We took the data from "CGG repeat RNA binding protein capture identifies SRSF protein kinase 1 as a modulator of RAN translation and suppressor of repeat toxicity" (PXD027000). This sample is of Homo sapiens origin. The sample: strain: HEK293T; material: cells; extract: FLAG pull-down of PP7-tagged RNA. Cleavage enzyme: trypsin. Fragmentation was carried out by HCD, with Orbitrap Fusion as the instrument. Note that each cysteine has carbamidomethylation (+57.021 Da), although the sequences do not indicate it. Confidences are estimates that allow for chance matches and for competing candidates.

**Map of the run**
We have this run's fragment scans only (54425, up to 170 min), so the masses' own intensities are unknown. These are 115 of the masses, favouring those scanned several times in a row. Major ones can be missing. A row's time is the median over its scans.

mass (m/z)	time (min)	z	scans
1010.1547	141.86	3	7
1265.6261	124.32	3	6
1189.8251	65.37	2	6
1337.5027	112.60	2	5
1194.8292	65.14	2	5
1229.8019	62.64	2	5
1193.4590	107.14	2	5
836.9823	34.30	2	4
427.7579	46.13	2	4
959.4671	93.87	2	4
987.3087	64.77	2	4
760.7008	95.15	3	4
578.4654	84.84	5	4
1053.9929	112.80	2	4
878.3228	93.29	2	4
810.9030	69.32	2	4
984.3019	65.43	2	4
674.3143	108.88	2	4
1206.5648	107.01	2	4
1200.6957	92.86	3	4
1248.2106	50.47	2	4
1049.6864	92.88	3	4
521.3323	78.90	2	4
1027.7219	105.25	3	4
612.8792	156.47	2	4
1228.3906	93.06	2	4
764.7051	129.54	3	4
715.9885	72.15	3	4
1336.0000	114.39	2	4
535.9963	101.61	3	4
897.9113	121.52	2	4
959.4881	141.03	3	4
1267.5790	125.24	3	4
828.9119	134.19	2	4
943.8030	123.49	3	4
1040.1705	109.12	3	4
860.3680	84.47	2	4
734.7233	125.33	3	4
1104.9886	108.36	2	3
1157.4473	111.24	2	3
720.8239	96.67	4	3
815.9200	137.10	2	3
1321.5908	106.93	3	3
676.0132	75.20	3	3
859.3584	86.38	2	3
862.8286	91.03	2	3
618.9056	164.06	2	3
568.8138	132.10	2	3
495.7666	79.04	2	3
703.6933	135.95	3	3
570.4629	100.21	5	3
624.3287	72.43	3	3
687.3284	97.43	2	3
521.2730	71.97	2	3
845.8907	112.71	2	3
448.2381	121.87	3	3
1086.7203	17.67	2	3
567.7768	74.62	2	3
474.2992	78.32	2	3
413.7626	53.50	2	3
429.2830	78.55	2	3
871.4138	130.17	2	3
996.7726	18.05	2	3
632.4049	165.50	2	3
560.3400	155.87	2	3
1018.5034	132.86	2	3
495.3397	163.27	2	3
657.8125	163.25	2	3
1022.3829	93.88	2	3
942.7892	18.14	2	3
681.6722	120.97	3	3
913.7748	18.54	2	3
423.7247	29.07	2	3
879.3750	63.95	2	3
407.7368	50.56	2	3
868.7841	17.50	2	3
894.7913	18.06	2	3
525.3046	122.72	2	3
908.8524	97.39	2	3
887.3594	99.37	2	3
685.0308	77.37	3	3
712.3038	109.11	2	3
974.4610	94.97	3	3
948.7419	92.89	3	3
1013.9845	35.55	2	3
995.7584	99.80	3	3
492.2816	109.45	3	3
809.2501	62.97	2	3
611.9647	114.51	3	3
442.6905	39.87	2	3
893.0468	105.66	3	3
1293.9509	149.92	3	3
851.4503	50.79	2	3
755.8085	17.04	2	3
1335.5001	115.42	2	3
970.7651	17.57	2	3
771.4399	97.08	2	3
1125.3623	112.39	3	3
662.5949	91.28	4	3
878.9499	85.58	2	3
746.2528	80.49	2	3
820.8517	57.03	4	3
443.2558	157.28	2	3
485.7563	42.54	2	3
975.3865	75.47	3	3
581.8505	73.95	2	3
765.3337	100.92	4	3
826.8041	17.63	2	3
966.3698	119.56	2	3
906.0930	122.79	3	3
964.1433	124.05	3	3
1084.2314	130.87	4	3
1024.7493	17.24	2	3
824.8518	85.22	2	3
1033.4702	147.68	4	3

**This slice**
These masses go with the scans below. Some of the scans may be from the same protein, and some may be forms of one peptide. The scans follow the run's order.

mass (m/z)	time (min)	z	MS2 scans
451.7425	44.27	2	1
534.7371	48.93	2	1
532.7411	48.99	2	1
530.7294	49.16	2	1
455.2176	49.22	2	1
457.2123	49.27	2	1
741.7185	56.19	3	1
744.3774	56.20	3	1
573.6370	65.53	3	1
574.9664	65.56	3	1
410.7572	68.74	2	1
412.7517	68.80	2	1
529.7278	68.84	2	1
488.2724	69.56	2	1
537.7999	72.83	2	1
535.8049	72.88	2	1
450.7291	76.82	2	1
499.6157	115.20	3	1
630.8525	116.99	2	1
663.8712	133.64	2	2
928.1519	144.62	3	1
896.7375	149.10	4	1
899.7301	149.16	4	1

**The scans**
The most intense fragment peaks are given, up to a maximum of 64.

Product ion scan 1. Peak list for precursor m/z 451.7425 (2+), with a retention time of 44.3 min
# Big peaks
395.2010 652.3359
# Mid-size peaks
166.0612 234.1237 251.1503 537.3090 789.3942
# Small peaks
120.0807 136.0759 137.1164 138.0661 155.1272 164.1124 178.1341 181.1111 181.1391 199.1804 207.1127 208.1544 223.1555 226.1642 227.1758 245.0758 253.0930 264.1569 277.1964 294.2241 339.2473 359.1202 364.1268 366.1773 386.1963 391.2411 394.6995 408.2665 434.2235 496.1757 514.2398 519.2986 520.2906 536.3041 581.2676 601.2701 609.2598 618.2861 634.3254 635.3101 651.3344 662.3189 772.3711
Matched peaks: y1-NH3 at 164.1124; y1 at 181.1391; a2 at 223.1555; internal DE at 245.0758; b2 at 251.1503; internal HD at 253.0930; y2-NH3 at 277.1964; y2 at 294.2241; internal DEN at 359.1202; b3 at 366.1773; y6-H2O^2+ at 386.1963; y3-NH3 at 391.2411; y6^2+ at 395.2010; y3 at 408.2665; internal HDEN at 496.1757; y4-H2O at 519.2986; y4 at 537.3090; a5 at 581.2676; b5 at 609.2598; y5-H2O at 634.3254; y5-NH3 at 635.3101; y5 at 652.3359; y6-NH3 at 772.3711; y6 at 789.3942
Likeliest peptide: IHDENLR[+6.0201]
Probability: 99%
Not ruled out: -
Protein: Luc7-like protein 3 (LUC7L3, O95232)

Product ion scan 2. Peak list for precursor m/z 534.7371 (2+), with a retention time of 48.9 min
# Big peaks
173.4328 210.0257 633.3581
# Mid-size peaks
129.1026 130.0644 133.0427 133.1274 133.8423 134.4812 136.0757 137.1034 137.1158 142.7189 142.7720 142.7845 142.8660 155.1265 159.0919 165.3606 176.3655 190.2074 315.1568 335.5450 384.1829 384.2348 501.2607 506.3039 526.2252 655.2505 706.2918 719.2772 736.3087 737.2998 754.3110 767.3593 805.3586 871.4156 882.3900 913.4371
Matched peaks: imm C(cam) at 133.0427; y1-H2O at 137.1158; y1 at 155.1265; imm W at 159.0919; y2 at 315.1568; y6^2+ at 384.1829; y4 at 501.2607; precursor-NH3^2+ at 526.2252; b5 at 655.2505; b6-H2O at 736.3087; b6 at 754.3110; y6 at 767.3593; y7 at 882.3900
Likeliest peptide: WDHESVCK[+8.0142]
Probability: 99%
Not ruled out: -
Protein: Luc7-like protein 3 (LUC7L3, O95232)

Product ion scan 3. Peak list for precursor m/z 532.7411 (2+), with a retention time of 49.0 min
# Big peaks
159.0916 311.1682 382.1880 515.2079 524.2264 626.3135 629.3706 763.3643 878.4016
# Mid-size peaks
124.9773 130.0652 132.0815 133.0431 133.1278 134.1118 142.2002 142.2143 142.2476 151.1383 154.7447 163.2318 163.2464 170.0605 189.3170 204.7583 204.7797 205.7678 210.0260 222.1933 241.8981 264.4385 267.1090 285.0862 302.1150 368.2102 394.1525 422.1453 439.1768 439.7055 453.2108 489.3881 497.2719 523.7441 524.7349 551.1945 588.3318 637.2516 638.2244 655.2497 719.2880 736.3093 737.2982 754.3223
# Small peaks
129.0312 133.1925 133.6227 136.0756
Relative to scan 2, this peptide measures about 3.99 Da lighter. Recurring here: scan 2's b5 and b6. Shifted by that mass, divided by the ion's charge: that scan's y1 to 151.1383, y2 to 311.1682, y4 to 497.2719, y6 to 763.3643, y6^2+ to 382.1880.
Matched peaks: imm C(cam) at 133.0431; y1-H2O at 133.1278; y1-NH3 at 134.1118; y1 at 151.1383; imm W at 159.0916; internal HE at 267.1090; b2 at 302.1150; y2 at 311.1682; y6^2+ at 382.1880; b3 at 439.1768; y7^2+ at 439.7055; internal HESV at 453.2108; y4 at 497.2719; precursor-H2O^2+ at 523.7441; precursor-NH3^2+ at 524.2264; y5 at 626.3135; b5 at 655.2497; b6-H2O at 736.3093; b6 at 754.3223; y6 at 763.3643; y7 at 878.4016
Likeliest peptide: WDHESVCK[+4.0251]
Probability: 99%
Not ruled out: -
Protein: Luc7-like protein 3 (LUC7L3, O95232)

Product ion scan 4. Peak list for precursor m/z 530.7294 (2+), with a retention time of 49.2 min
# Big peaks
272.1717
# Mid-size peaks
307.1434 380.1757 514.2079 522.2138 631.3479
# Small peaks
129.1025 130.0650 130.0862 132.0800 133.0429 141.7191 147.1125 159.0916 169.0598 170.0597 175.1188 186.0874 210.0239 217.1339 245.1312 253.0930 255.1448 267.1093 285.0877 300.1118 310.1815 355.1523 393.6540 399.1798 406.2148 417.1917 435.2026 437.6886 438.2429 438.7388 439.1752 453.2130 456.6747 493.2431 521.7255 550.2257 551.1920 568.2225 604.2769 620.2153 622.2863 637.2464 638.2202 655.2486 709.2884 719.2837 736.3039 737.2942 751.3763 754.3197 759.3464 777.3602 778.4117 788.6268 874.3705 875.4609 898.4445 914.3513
Relative to scan 3, this peptide measures about 4.02 Da lighter. Shared peaks include scan 3's b3, b5 and b6. Moved by the same mass: scan 3's y1 to 147.1125, y2 to 307.1434, y4 to 493.2431, y5 to 622.2863, y6 to 759.3464.
Matched peaks: y1-H2O at 129.1025; y1-NH3 at 130.0862; imm C(cam) at 133.0429; y1 at 147.1125; imm W at 159.0916; y2 at 307.1434; y6^2+ at 380.1757; y3 at 406.2148; y7^2+ at 437.6886; b3 at 439.1752; internal HESV at 453.2130; y4 at 493.2431; precursor-H2O^2+ at 521.7255; precursor-NH3^2+ at 522.2138; b4 at 568.2225; y5-H2O at 604.2769; y5 at 622.2863; b5-H2O at 637.2464; b5 at 655.2486; b6-H2O at 736.3039; b6 at 754.3197; y6 at 759.3464; y7 at 874.3705; b7 at 914.3513
Likeliest peptide: WDHESVCK
Probability: 99%
Not ruled out: -
Protein: Luc7-like protein 3 (LUC7L3, O95232)

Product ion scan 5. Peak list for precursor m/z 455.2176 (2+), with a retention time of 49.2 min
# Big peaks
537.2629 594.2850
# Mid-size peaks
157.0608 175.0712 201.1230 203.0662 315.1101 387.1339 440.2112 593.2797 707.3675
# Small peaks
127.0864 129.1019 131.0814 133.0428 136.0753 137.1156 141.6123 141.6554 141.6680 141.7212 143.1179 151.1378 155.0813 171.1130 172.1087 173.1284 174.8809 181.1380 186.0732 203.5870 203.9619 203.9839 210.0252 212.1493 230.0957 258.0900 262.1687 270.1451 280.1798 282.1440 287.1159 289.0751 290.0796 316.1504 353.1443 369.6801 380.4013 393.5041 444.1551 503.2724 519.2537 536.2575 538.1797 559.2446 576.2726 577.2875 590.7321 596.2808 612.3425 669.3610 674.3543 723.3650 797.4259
Matched peaks: internal GP-CO at 127.0864; imm C(cam) at 133.0428; internal LG-CO at 143.1179; y1 at 151.1378; internal GP at 155.0813; internal LG at 171.1130; a2 at 175.0712; b2 at 203.0662; internal PC-CO at 230.0957; internal PC at 258.0900; y2-H2O at 262.1687; y2 at 280.1798; internal CE at 290.0796; internal GPC at 315.1101; b3 at 316.1504; internal PCE at 387.1339; y3 at 440.2112; internal GPCE at 444.1551; y4-H2O at 519.2537; y4 at 537.2629; y5-H2O at 576.2726; y5 at 594.2850; y6 at 707.3675
Likeliest peptide: SDLGPCEK[+4.0251]
Probability: 99%
Not ruled out: -
Protein: Luc7-like protein 3 (LUC7L3, O95232)

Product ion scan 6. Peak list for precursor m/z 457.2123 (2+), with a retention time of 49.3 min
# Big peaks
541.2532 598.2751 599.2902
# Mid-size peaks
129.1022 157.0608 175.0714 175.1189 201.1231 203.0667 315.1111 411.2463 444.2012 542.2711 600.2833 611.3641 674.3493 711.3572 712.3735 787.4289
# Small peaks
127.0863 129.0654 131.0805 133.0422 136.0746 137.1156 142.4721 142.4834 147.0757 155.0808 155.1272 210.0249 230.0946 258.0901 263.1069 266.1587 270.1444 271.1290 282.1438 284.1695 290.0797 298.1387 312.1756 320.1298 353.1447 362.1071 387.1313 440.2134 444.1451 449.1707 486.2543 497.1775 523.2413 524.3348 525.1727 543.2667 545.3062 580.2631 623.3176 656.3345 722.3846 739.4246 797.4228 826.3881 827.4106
Against scan 5, the neutral mass is about 3.99 Da heavier. Shared peaks include that scan's b2. Shifted by that mass: that scan's y1 to 155.1272, y2 to 284.1695, y3 to 444.2012, y4 to 541.2532, y5 to 598.2751.
Matched peaks: imm C(cam) at 133.0422; y1-H2O at 137.1156; y1 at 155.1272; a2 at 175.0714; b2 at 203.0667; y2-H2O at 266.1587; y4^2+ at 271.1290; y2 at 284.1695; b3-H2O at 298.1387; internal GPC at 315.1111; internal PCE at 387.1313; y3 at 444.2012; y4-H2O at 523.2413; y4 at 541.2532; y5-H2O at 580.2631; y5 at 598.2751; y6 at 711.3572; y7 at 826.3881
Likeliest peptide: SDLGPCEK[+8.0142]
Probability: 99%
Not ruled out: -
Protein: Luc7-like protein 3 (LUC7L3, O95232)

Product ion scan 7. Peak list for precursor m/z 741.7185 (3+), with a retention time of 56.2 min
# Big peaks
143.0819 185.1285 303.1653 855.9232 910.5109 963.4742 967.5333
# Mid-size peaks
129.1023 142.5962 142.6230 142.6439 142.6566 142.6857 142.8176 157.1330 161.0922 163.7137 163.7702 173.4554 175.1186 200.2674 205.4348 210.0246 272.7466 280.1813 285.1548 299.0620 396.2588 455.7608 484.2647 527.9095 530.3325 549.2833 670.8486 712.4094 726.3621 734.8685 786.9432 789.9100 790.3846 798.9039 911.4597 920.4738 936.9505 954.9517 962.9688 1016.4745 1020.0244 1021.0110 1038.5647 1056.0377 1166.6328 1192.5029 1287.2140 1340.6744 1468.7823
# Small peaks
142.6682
Matched peaks: internal AA at 143.0819; a2 at 157.1330; b2 at 185.1285; y2 at 280.1813; y8^2+ at 455.7608; y9^2+ at 484.2647; y14^2+ at 670.8486; y6 at 712.4094; y15-NH3^2+ at 726.3621; y15^2+ at 734.8685; y16-H2O^2+ at 789.9100; y16-NH3^2+ at 790.3846; y16^2+ at 798.9039; y17^2+ at 855.9232; y8 at 910.5109; y18-NH3^2+ at 911.4597; y19-NH3^2+ at 954.9517; y19^2+ at 963.4742; y9 at 967.5333; y20^2+ at 1020.0244; y10 at 1038.5647; y12 at 1166.6328; y14 at 1340.6744
Likeliest peptide: LALSQNQQSSGAAGPTGK[+4.0251]NEEK[+4.0251]
Probability: 99%
Not ruled out: -
Protein: Luc7-like protein 3 (LUC7L3, O95232)

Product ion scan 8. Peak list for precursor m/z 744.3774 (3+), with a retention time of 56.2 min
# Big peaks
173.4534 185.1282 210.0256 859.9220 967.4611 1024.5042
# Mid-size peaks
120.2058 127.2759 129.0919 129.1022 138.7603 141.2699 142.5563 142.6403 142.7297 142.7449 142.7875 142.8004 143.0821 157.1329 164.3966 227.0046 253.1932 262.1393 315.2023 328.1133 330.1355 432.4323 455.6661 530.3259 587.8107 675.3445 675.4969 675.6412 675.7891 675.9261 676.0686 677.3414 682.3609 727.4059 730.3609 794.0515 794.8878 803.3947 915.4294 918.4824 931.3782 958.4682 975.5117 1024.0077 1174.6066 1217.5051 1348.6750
Relative to scan 7, this peptide measures about 7.98 Da heavier. Shared peaks include that scan's b2. Shifted by that mass, divided by the ion's charge: that scan's y8 to 918.4824, y9 to 975.5117, y12 to 1174.6066, y14 to 1348.6750, y17^2+ to 859.9220.
Matched peaks: a2 at 157.1329; b2 at 185.1282; y12^2+ at 587.8107; y15-NH3^2+ at 730.3609; y17^2+ at 859.9220; y18-NH3^2+ at 915.4294; y8 at 918.4824; y9-NH3 at 958.4682; y19^2+ at 967.4611; y9 at 975.5117; y20^2+ at 1024.0077; y20^2+ iso1 at 1024.5042; y12 at 1174.6066; y14 at 1348.6750
Likeliest peptide: LALSQNQQSSGAAGPTGK[+8.0142]NEEK[+8.0142]
Probability: 90%
Not ruled out: -
Protein: Luc7-like protein 3 (LUC7L3, O95232)

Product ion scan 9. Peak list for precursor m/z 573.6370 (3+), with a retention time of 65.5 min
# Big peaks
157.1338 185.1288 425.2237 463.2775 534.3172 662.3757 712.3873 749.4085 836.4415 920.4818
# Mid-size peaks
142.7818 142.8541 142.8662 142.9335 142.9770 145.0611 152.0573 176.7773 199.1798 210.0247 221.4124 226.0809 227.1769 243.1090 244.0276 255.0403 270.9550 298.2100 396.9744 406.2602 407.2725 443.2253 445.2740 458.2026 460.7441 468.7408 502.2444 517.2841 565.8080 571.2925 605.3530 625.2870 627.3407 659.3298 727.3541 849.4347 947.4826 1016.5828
Compared with scan 7, the neutral mass is about 504.24 Da lighter. The peaks in common include that scan's b2. Shifted by that mass: scan 7's y8 to 406.2602 (y4 here), y9 to 463.2775 (y5 here), y10 to 534.3172 (y6 here), y12 to 662.3757 (y8 here), y14 to 836.4415 (y10 here).
Matched peaks: internal SG at 145.0611; a2 at 157.1338; b2 at 185.1288; internal QN at 243.1090; b3 at 298.2100; y4 at 406.2602; internal LSQN at 443.2253; y5-H2O at 445.2740; y5 at 463.2775; y6-NH3 at 517.2841; y6 at 534.3172; y7 at 605.3530; b6 at 627.3407; y14-NH3^2+ at 659.3298; y8 at 662.3757; y9 at 749.4085; y10 at 836.4415; y11-NH3 at 947.4826
Likeliest peptide: LALSQNQQSSGAAGPTGK[+4.0251]
Probability: 99%
Not ruled out: -
Protein: Luc7-like protein 3 (LUC7L3, O95232)

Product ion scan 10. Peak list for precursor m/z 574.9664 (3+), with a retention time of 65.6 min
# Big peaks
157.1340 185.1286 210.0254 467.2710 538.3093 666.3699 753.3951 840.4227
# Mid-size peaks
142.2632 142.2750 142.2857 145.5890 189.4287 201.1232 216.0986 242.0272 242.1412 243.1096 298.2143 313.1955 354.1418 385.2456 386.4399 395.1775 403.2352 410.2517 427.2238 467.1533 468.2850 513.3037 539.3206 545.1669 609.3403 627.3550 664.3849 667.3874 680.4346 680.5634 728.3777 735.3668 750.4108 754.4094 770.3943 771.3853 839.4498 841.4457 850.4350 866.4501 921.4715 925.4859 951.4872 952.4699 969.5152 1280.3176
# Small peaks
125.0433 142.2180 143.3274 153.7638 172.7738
Relative to scan 8, the neutral mass is about 508.23 Da lighter. Shared peaks include that scan's b2. Shifted by that mass: scan 8's y8 to 410.2517 (y4 here), y9 to 467.2710 (y5 here), y12 to 666.3699 (y8 here), y14 to 840.4227 (y10 here).
Matched peaks: a2 at 157.1340; b2 at 185.1286; internal LS at 201.1232; internal SQ at 216.0986; internal QN at 243.1096; b3 at 298.2143; y3 at 313.1955; b4 at 385.2456; y4 at 410.2517; y5 at 467.2710; b5 at 513.3037; y6 at 538.3093; y7 at 609.3403; b6 at 627.3550; y8 at 666.3699; y9 at 753.3951; y10 at 840.4227; b8-NH3 at 866.4501; b9-H2O at 952.4699
Likeliest peptide: LALSQNQQSSGAAGPTGK[+8.0142]
Probability: 99%
Not ruled out: -
Protein: Luc7-like protein 3 (LUC7L3, O95232)

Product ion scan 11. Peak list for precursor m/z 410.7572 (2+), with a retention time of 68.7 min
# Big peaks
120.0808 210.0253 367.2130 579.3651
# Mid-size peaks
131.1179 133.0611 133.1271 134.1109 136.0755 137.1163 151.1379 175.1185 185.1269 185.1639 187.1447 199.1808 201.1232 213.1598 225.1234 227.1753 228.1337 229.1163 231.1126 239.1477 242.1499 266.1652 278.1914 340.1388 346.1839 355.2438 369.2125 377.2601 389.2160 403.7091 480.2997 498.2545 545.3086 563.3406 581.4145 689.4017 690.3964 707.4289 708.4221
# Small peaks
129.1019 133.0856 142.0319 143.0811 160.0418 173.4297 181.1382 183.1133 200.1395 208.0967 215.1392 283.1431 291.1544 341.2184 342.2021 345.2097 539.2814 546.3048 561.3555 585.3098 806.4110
Matched peaks: y1-H2O at 133.1271; y1-NH3 at 134.1109; y1 at 151.1379; b2-NH3 at 225.1234; b2 at 242.1499; y2 at 266.1652; b3 at 341.2184; y6-H2O^2+ at 345.2097; y3 at 367.2130; y4 at 480.2997; y5-H2O at 561.3555; y5 at 579.3651; y6-NH3 at 690.3964; y6 at 707.4289
Likeliest peptide: IQVLTDK[+4.0251]
Probability: 99%
Not ruled out: -
Protein: Luc7-like protein 3 (LUC7L3, O95232) (or a close relative)

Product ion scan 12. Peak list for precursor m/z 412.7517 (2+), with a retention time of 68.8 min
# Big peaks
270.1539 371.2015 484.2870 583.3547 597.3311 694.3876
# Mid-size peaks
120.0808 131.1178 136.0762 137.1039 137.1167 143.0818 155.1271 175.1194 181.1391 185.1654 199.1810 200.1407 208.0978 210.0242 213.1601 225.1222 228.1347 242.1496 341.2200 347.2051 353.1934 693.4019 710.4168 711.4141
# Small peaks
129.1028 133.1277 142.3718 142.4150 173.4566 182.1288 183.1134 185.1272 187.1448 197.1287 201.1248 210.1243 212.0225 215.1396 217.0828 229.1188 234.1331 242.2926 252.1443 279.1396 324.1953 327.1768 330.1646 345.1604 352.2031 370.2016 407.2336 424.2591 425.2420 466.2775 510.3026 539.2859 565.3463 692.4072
Compared with scan 11, the neutral mass is about 3.99 Da heavier. The peaks in common include that scan's b2 and b3. Shifted by that mass: that scan's y1 to 155.1271, y2 to 270.1539, y3 to 371.2015, y4 to 484.2870, y5 to 583.3547.
Matched peaks: y1-H2O at 137.1167; y1 at 155.1271; internal VL-CO at 185.1654; internal LT-CO at 187.1448; internal LT-H2O at 197.1287; internal QV-CO at 200.1407; internal VL at 213.1601; internal LT at 215.1396; internal TD at 217.0828; b2-NH3 at 225.1222; internal QV at 228.1347; y4-NH3^2+ at 234.1331; b2 at 242.1496; y2-H2O at 252.1443; y2 at 270.1539; b3-NH3 at 324.1953; internal LTD at 330.1646; b3 at 341.2200; y6-H2O^2+ at 347.2051; y3-H2O at 353.1934; y3 at 371.2015; y4-H2O at 466.2775; y4 at 484.2870; y5-H2O at 565.3463; y5 at 583.3547; y6-H2O at 693.4019; y6-NH3 at 694.3876; y6 at 711.4141
Likeliest peptide: IQVLTDK[+8.0142]
Probability: 99%
Not ruled out: -
Protein: Luc7-like protein 3 (LUC7L3, O95232) (or a close relative)

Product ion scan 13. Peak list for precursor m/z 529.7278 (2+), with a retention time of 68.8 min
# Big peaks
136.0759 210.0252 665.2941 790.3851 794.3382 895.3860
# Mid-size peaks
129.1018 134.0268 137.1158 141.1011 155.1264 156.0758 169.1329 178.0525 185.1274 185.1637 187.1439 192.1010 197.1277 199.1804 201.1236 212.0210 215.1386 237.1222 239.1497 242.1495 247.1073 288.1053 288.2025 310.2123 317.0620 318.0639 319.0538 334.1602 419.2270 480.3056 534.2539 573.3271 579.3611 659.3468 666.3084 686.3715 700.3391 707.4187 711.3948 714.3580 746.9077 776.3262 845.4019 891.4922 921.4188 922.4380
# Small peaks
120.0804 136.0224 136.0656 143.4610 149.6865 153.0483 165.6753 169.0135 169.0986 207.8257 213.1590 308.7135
Matched peaks: imm Y at 136.0759; y1 at 185.1274; a2 at 237.1222; b2-H2O at 247.1073; y3 at 419.2270; y4 at 534.2539; y5 at 665.2941; y6-H2O at 776.3262; y6 at 794.3382; y7 at 895.3860
Likeliest peptide: YTEMDYAR[+10.0083]
Probability: 99%
Not ruled out: -
Protein: mRNA turnover protein 4 homolog (MRTO4, Q9UKD2)

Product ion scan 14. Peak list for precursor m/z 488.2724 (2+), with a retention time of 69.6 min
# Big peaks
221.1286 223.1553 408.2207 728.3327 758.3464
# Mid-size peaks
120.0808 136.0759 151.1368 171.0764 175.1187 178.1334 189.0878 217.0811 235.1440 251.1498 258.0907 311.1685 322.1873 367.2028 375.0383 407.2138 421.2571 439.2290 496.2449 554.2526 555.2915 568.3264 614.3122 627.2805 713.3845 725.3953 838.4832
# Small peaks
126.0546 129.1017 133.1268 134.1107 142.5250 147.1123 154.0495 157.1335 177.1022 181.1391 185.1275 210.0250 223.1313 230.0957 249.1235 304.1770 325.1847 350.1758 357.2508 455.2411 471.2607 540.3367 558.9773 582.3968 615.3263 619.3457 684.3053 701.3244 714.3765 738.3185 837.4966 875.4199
Matched peaks: imm F at 120.0808; y1-H2O at 133.1268; y1-NH3 at 134.1107; y1 at 151.1368; a2 at 223.1553; b2 at 251.1498; b3-H2O at 304.1770; y2 at 311.1685; b3 at 322.1873; y3 at 408.2207; b4 at 421.2571; y4 at 555.2915; b5 at 568.3264; y6 at 725.3953; y7 at 838.4832
Likeliest peptide: HIAVFPCK[+4.0251]
Probability: 99%
Not ruled out: -
Protein: Eukaryotic translation initiation factor 5B (EIF5B, O60841)

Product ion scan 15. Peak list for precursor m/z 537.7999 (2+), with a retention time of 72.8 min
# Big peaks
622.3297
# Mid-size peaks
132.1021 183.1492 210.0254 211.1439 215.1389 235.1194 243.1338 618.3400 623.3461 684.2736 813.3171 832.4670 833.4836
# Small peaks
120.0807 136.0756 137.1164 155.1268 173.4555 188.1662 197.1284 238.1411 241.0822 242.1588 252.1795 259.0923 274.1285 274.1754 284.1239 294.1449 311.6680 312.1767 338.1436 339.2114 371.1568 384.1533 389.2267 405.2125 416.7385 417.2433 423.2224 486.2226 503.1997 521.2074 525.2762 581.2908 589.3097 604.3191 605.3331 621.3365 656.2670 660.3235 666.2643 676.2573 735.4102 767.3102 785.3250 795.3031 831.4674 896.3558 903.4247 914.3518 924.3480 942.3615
Matched peaks: y1-H2O at 137.1164; y1 at 155.1268; a2 at 215.1389; b2 at 243.1338; y2 at 252.1795; internal PGE at 284.1239; y6^2+ at 311.6680; y3 at 339.2114; internal PGES at 371.1568; y8^2+ at 416.7385; y5 at 525.2762; internal PIPGES at 581.2908; y6-H2O at 604.3191; y6 at 622.3297; y7 at 735.4102; y8 at 832.4670
Likeliest peptide: IEPIPGESPK[+8.0142]
Probability: 99%
Not ruled out: -
Protein: Eukaryotic translation initiation factor 5B (EIF5B, O60841)

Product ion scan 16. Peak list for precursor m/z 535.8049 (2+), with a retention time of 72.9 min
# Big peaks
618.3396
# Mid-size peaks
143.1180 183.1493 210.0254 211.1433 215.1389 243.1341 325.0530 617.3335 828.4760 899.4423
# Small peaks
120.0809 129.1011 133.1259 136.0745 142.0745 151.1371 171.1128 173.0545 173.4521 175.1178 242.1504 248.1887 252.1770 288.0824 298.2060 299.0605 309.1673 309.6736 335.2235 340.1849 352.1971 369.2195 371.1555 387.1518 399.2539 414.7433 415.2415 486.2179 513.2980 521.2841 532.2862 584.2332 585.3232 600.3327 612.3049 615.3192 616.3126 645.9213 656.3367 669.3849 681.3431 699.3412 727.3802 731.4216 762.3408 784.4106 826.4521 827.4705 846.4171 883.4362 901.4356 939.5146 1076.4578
Relative to scan 15, the neutral mass is about 3.99 Da lighter. Shared peaks include that scan's b2. Moved by the same mass: scan 15's y1 to 151.1371, y2 to 248.1887, y3 to 335.2235, y5 to 521.2841, y6 to 618.3396.
Matched peaks: y1-H2O at 133.1259; y1 at 151.1371; internal PI-CO at 183.1493; internal PI at 211.1433; a2 at 215.1389; b2 at 243.1341; y2 at 248.1887; y6^2+ at 309.6736; y3 at 335.2235; b3 at 340.1849; internal PGES at 371.1555; y8^2+ at 414.7433; y5 at 521.2841; y6-H2O at 600.3327; y6 at 618.3396; y7 at 731.4216; y8 at 828.4760; y9-H2O at 939.5146
Likeliest peptide: IEPIPGESPK[+4.0251]
Probability: 99%
Not ruled out: -
Protein: Eukaryotic translation initiation factor 5B (EIF5B, O60841)

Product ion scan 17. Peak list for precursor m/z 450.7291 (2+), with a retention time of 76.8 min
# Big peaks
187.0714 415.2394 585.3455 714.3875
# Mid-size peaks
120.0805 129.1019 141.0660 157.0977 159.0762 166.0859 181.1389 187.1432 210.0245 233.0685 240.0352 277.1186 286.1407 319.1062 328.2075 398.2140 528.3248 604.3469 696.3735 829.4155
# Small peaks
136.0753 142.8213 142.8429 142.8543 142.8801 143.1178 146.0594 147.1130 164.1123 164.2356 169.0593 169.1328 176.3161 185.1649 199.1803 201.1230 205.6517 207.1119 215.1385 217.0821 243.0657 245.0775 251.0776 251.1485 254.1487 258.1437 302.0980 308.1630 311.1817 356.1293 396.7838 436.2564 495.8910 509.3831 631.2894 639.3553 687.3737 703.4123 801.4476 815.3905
Matched peaks: imm F at 120.0805; a2 at 159.0762; y1-NH3 at 164.1123; b2-H2O at 169.0593; y1 at 181.1389; b2 at 187.0714; internal IS at 201.1230; internal DE-CO at 217.0821; internal DE at 245.0775; internal GIS at 258.1437; internal DEG at 302.0980; y2-NH3 at 311.1817; y2 at 328.2075; y3-NH3 at 398.2140; y3 at 415.2394; y4 at 528.3248; y5 at 585.3455; y6-H2O at 696.3735; y6 at 714.3875; y7 at 829.4155
Likeliest peptide: ADEGISFR[+6.0201]
Probability: 99%
Not ruled out: -
Protein: Peroxiredoxin-1 (PRDX1, Q06830)

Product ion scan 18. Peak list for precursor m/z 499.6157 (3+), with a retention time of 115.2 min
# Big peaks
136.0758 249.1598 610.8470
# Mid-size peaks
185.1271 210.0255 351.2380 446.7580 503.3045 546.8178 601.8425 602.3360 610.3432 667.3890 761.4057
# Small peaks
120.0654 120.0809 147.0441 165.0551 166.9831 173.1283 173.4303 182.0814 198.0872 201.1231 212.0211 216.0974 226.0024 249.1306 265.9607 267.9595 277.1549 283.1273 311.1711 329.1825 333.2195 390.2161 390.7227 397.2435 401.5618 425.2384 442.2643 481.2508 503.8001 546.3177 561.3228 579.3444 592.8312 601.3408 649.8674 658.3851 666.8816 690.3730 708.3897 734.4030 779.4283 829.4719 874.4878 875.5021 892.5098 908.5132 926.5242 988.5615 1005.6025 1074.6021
Matched peaks: imm Y at 136.0758; internal SL-CO at 173.1283; y1 at 185.1271; internal QS-H2O at 198.0872; internal SL at 201.1231; internal QS at 216.0974; a2 at 249.1598; b2 at 277.1549; internal LQS-H2O at 311.1711; internal LQS at 329.1825; y2 at 351.2380; y6^2+ at 390.2161; internal LQSL at 442.2643; y7^2+ at 446.7580; y8^2+ at 503.3045; y9^2+ at 546.8178; y4 at 579.3444; y10-H2O^2+ at 601.8425; y10-NH3^2+ at 602.3360; y10^2+ at 610.8470; y11-H2O^2+ at 658.3851; y11^2+ at 667.3890; y5-H2O at 690.3730; y5 at 708.3897; y6 at 779.4283; y7 at 892.5098; y8-NH3 at 988.5615; y8 at 1005.6025
Likeliest peptide: YLQSLLAEVER[+10.0083]R[+10.0083]
Probability: 99%
Not ruled out: -
Protein: Luc7-like protein 3 (LUC7L3, O95232)

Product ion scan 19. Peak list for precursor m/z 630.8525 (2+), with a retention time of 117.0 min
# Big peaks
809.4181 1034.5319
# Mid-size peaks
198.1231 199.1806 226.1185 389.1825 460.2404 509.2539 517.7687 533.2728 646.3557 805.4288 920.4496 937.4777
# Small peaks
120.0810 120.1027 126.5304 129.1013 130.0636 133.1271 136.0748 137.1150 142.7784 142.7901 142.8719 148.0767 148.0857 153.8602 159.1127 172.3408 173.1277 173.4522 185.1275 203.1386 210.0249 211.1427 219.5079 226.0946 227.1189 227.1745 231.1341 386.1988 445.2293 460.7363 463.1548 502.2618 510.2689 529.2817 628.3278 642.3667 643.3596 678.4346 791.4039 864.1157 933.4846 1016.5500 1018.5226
Matched peaks: imm F at 120.0810; imm Y at 136.0748; y1 at 185.1275; internal PQ-CO at 198.1231; a2 at 199.1806; internal LP at 211.1427; internal PQ at 226.1185; b2 at 227.1745; y3 at 386.1988; internal PQY at 389.1825; y7-H2O^2+ at 460.2404; y8-NH3^2+ at 509.2539; y8^2+ at 517.7687; y4 at 533.2728; y5 at 646.3557; y6-H2O at 791.4039; y6 at 809.4181; y7-NH3 at 920.4496; y7 at 937.4777; y8 at 1034.5319
Likeliest peptide: ILPQYIFNSR[+10.0083]
Probability: 99%
Not ruled out: -
Protein: Eukaryotic translation initiation factor 5B (EIF5B, O60841)

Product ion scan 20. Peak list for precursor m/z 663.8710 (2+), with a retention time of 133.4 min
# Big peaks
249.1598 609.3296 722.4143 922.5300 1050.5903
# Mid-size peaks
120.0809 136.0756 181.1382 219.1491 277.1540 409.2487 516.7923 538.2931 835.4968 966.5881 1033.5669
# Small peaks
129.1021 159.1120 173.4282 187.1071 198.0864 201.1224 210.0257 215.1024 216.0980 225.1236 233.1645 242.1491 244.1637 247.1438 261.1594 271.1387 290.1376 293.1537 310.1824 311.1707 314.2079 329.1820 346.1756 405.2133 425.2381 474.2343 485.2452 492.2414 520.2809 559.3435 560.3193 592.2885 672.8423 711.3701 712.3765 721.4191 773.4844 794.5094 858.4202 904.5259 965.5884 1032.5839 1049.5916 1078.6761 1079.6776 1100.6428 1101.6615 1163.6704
Compared with scan 18, this peptide measures about 170.10 Da lighter. Recurring here: scan 18's b2. Moved by the same mass: scan 18's y2 to 181.1382 (y1 here), y4 to 409.2487 (y3 here), y5 to 538.2931 (y4 here), y6 to 609.3296 (y5 here), y7 to 722.4143 (y6 here).
Matched peaks: imm Y at 136.0756; y1 at 181.1382; internal QS-H2O at 198.0864; internal SL at 201.1224; internal QS at 216.0980; internal LQ at 242.1491; a2 at 249.1598; b2 at 277.1540; y2-NH3 at 293.1537; y2 at 310.1824; internal LQS-H2O at 311.1707; internal SLL at 314.2079; internal LQS at 329.1820; b3 at 405.2133; y3 at 409.2487; b4-H2O at 474.2343; b4 at 492.2414; y9-H2O^2+ at 516.7923; y4-H2O at 520.2809; y4 at 538.2931; y5 at 609.3296; y6 at 722.4143; y7 at 835.4968; y8-H2O at 904.5259; y8 at 922.5300; y9-H2O at 1032.5839; y9-NH3 at 1033.5669; y9 at 1050.5903; y10 at 1163.6704
Likeliest peptide: YLQSLLAEVER[+6.0201]
Probability: 99%
Not ruled out: -
Protein: Luc7-like protein 3 (LUC7L3, O95232)

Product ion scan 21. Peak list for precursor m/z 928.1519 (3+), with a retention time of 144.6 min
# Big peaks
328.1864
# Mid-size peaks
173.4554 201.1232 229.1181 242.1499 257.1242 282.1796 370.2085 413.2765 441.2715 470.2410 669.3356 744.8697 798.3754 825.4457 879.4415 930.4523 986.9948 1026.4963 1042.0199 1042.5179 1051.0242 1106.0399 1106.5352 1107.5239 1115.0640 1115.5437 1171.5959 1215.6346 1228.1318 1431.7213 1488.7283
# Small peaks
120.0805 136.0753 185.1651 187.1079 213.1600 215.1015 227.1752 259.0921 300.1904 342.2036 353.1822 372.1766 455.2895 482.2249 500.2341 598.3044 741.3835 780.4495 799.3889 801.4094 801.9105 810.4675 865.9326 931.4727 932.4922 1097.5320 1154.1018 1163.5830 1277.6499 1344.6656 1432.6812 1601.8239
Matched peaks: internal VL-CO at 185.1651; internal DV-CO at 187.1079; a2 at 201.1232; internal VL at 213.1600; internal DV at 215.1015; internal LL at 227.1752; b2 at 229.1181; internal LQ at 242.1499; internal QQ at 257.1242; internal EE at 259.0921; y2 at 282.1796; a3 at 300.1904; b3 at 328.1864; internal LQQ at 370.2085; internal IEE at 372.1766; a4 at 413.2765; b4 at 441.2715; y4 at 470.2410; internal QIEE at 500.2341; y5 at 598.3044; y6 at 669.3356; y14^2+ at 744.8697; y7 at 798.3754; y15^2+ at 801.4094; y15^2+ iso1 at 801.9105; b7 at 810.4675; y16^2+ at 865.9326; y17^2+ at 930.4523; y18^2+ at 986.9948; y9 at 1026.4963; y19-H2O^2+ at 1042.0199; y19-NH3^2+ at 1042.5179; y19^2+ at 1051.0242; y20-H2O^2+ at 1106.0399; y20-NH3^2+ at 1106.5352; y20^2+ at 1115.0640; y21^2+ at 1171.5959; y11 at 1215.6346; y22^2+ at 1228.1318; y12 at 1344.6656; y13 at 1431.7213; y14 at 1488.7283; y15 at 1601.8239
Likeliest peptide: IDVLLQQIEELGSEGK[+4.0251]VEEAQGMMK[+4.0251]
Probability: 99%
Not ruled out: -
Protein: Luc7-like protein 3 (LUC7L3, O95232)

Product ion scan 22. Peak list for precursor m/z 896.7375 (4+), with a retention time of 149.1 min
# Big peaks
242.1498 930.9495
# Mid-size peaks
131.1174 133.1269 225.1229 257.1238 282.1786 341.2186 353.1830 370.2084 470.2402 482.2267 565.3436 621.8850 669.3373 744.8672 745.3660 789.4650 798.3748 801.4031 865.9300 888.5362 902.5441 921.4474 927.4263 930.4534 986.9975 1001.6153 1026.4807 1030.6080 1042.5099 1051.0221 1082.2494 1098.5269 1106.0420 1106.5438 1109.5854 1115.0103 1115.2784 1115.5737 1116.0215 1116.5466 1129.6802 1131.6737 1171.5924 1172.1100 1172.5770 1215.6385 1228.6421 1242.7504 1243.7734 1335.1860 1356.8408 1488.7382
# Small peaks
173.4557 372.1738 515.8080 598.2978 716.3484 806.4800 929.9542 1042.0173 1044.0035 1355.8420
Relative to scan 21, the neutral mass is about 801.49 Da heavier. Recurring here: scan 21's y14, y14^2+, y15^2+, y16^2+, y17^2+, y18^2+, y19^2+ and y21^2+. Shifted by that mass: scan 21's b2 to 1030.6080 (b9 here), b3 to 1129.6802 (b10 here), b4 to 1242.7504 (b11 here).
Matched peaks: y1-H2O at 133.1269; b2-NH3 at 225.1229; b2 at 242.1498; internal QQ at 257.1238; y2 at 282.1786; b3 at 341.2186; internal LQQ at 370.2084; internal IEE at 372.1738; y4 at 470.2402; b9^2+ at 515.8080; b10^2+ at 565.3436; y5 at 598.2978; b11^2+ at 621.8850; y6 at 669.3373; y13^2+ at 716.3484; y14^2+ at 744.8672; y14^2+ iso1 at 745.3660; y7 at 798.3748; y15^2+ at 801.4031; b14^2+ at 806.4800; y16^2+ at 865.9300; y17-H2O^2+ at 921.4474; y8 at 927.4263; y17^2+ at 930.4534; y17^2+ iso1 at 930.9495; y18^2+ at 986.9975; y9 at 1026.4807; b9 at 1030.6080; y19-H2O^2+ at 1042.0173; y19-NH3^2+ at 1042.5099; y19^2+ at 1051.0221; y20-H2O^2+ at 1106.0420; y20-NH3^2+ at 1106.5438; b10 at 1129.6802; y21^2+ at 1171.5924; y11 at 1215.6385; b11 at 1242.7504; y24^2+ at 1335.1860; b12 at 1355.8420; b12 iso1 at 1356.8408; y14 at 1488.7382
Likeliest peptide: IQVLTDK[+4.0251]IDVLLQQIEELGSEGK[+4.0251]VEEAQGMMK[+4.0251]
Probability: 99%
Not ruled out: -
Protein: Luc7-like protein 3 (LUC7L3, O95232)

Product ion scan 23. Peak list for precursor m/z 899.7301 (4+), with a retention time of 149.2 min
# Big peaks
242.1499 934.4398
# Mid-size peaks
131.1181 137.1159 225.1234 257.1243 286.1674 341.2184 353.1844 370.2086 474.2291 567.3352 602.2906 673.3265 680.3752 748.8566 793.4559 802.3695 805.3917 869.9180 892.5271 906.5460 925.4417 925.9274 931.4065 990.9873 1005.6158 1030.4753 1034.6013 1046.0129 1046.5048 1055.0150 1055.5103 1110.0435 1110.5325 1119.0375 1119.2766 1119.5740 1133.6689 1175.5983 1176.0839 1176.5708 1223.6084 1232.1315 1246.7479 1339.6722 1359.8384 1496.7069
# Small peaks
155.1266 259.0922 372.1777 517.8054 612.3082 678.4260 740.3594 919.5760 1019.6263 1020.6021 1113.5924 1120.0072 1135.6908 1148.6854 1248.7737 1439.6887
Relative to scan 12, the neutral mass is about 2771.40 Da heavier. The peaks in common include scan 12's b2, b3 and y1.
Matched peaks: y1-H2O at 137.1159; y1 at 155.1266; b2-NH3 at 225.1234; b2 at 242.1499; internal QQ at 257.1243; internal EE at 259.0922; y2 at 286.1674; b3 at 341.2184; internal LQQ at 370.2086; internal IEE at 372.1777; y4 at 474.2291; b9^2+ at 517.8054; b10^2+ at 567.3352; y5 at 602.2906; y11^2+ at 612.3082; y6 at 673.3265; y14^2+ at 748.8566; y7 at 802.3695; y15^2+ at 805.3917; y16^2+ at 869.9180; b8 at 919.5760; y17-H2O^2+ at 925.4417; y17-NH3^2+ at 925.9274; y8 at 931.4065; y17^2+ at 934.4398; y18^2+ at 990.9873; y9 at 1030.4753; b9 at 1034.6013; y19-H2O^2+ at 1046.0129; y19-NH3^2+ at 1046.5048; y19^2+ at 1055.0150; y19^2+ iso1 at 1055.5103; y20-H2O^2+ at 1110.0435; y20-NH3^2+ at 1110.5325; y20^2+ at 1119.0375; b10 at 1133.6689; y21^2+ at 1175.5983; y11 at 1223.6084; y22^2+ at 1232.1315; b11 at 1246.7479; b12 at 1359.8384; y13 at 1439.6887; y14 at 1496.7069
Likeliest peptide: IQVLTDK[+8.0142]IDVLLQQIEELGSEGK[+8.0142]VEEAQGMMK[+8.0142]
Probability: 99%
Not ruled out: -
Protein: Luc7-like protein 3 (LUC7L3, O95232)

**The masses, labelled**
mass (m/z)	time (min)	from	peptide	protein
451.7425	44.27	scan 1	IHDENLR[+6.0201]	LUC7L3
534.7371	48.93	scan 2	WDHESVCK[+8.0142]	LUC7L3
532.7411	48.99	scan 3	WDHESVCK[+4.0251]	LUC7L3
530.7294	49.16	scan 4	WDHESVCK	LUC7L3
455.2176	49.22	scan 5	SDLGPCEK[+4.0251]	LUC7L3
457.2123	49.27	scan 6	SDLGPCEK[+8.0142]	LUC7L3
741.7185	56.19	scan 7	LALSQNQQSSGAAGPTGK[+4.0251]NEEK[+4.0251]	LUC7L3
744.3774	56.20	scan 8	LALSQNQQSSGAAGPTGK[+8.0142]NEEK[+8.0142]	LUC7L3
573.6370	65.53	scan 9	LALSQNQQSSGAAGPTGK[+4.0251]	LUC7L3
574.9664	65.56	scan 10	LALSQNQQSSGAAGPTGK[+8.0142]	LUC7L3
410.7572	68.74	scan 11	IQVLTDK[+4.0251]	LUC7L3 (or a close relative)
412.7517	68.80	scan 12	IQVLTDK[+8.0142]	LUC7L3 (or a close relative)
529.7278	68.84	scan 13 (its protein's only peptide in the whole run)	YTEMDYAR[+10.0083]	MRTO4 (rests on one peptide)
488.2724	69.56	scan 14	HIAVFPCK[+4.0251]	EIF5B
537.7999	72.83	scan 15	IEPIPGESPK[+8.0142]	EIF5B
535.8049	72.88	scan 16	IEPIPGESPK[+4.0251]	EIF5B
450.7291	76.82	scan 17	ADEGISFR[+6.0201]	PRDX1
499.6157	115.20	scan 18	YLQSLLAEVER[+10.0083]R[+10.0083]	LUC7L3
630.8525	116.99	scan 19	ILPQYIFNSR[+10.0083]	EIF5B
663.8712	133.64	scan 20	YLQSLLAEVER[+6.0201]	LUC7L3
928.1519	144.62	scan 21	IDVLLQQIEELGSEGK[+4.0251]VEEAQGMMK[+4.0251]	LUC7L3
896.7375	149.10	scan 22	IQVLTDK[+4.0251]IDVLLQQIEELGSEGK[+4.0251]VEEAQGMMK[+4.0251]	LUC7L3
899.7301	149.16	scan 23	IQVLTDK[+8.0142]IDVLLQQIEELGSEGK[+8.0142]VEEAQGMMK[+8.0142]	LUC7L3

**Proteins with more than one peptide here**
- Scans 1, 2, 3, 4, 5, 6, 7, 8, 9, 10, 11, 12, 18, 20, 21, 22 and 23: 10 peptides of Luc7-like protein 3 (LUC7L3, O95232). These scans cover residues 29-36, 53-67, 88-99 and 107-160 of its 432 residues. 1 of the peptides could also come from a close relative.
- Scans 14, 15, 16 and 19: 3 peptides of Eukaryotic translation initiation factor 5B (EIF5B, O60841). These scans cover residues 1086-1093, 1096-1105 and 1161-1170 of its 1220 residues.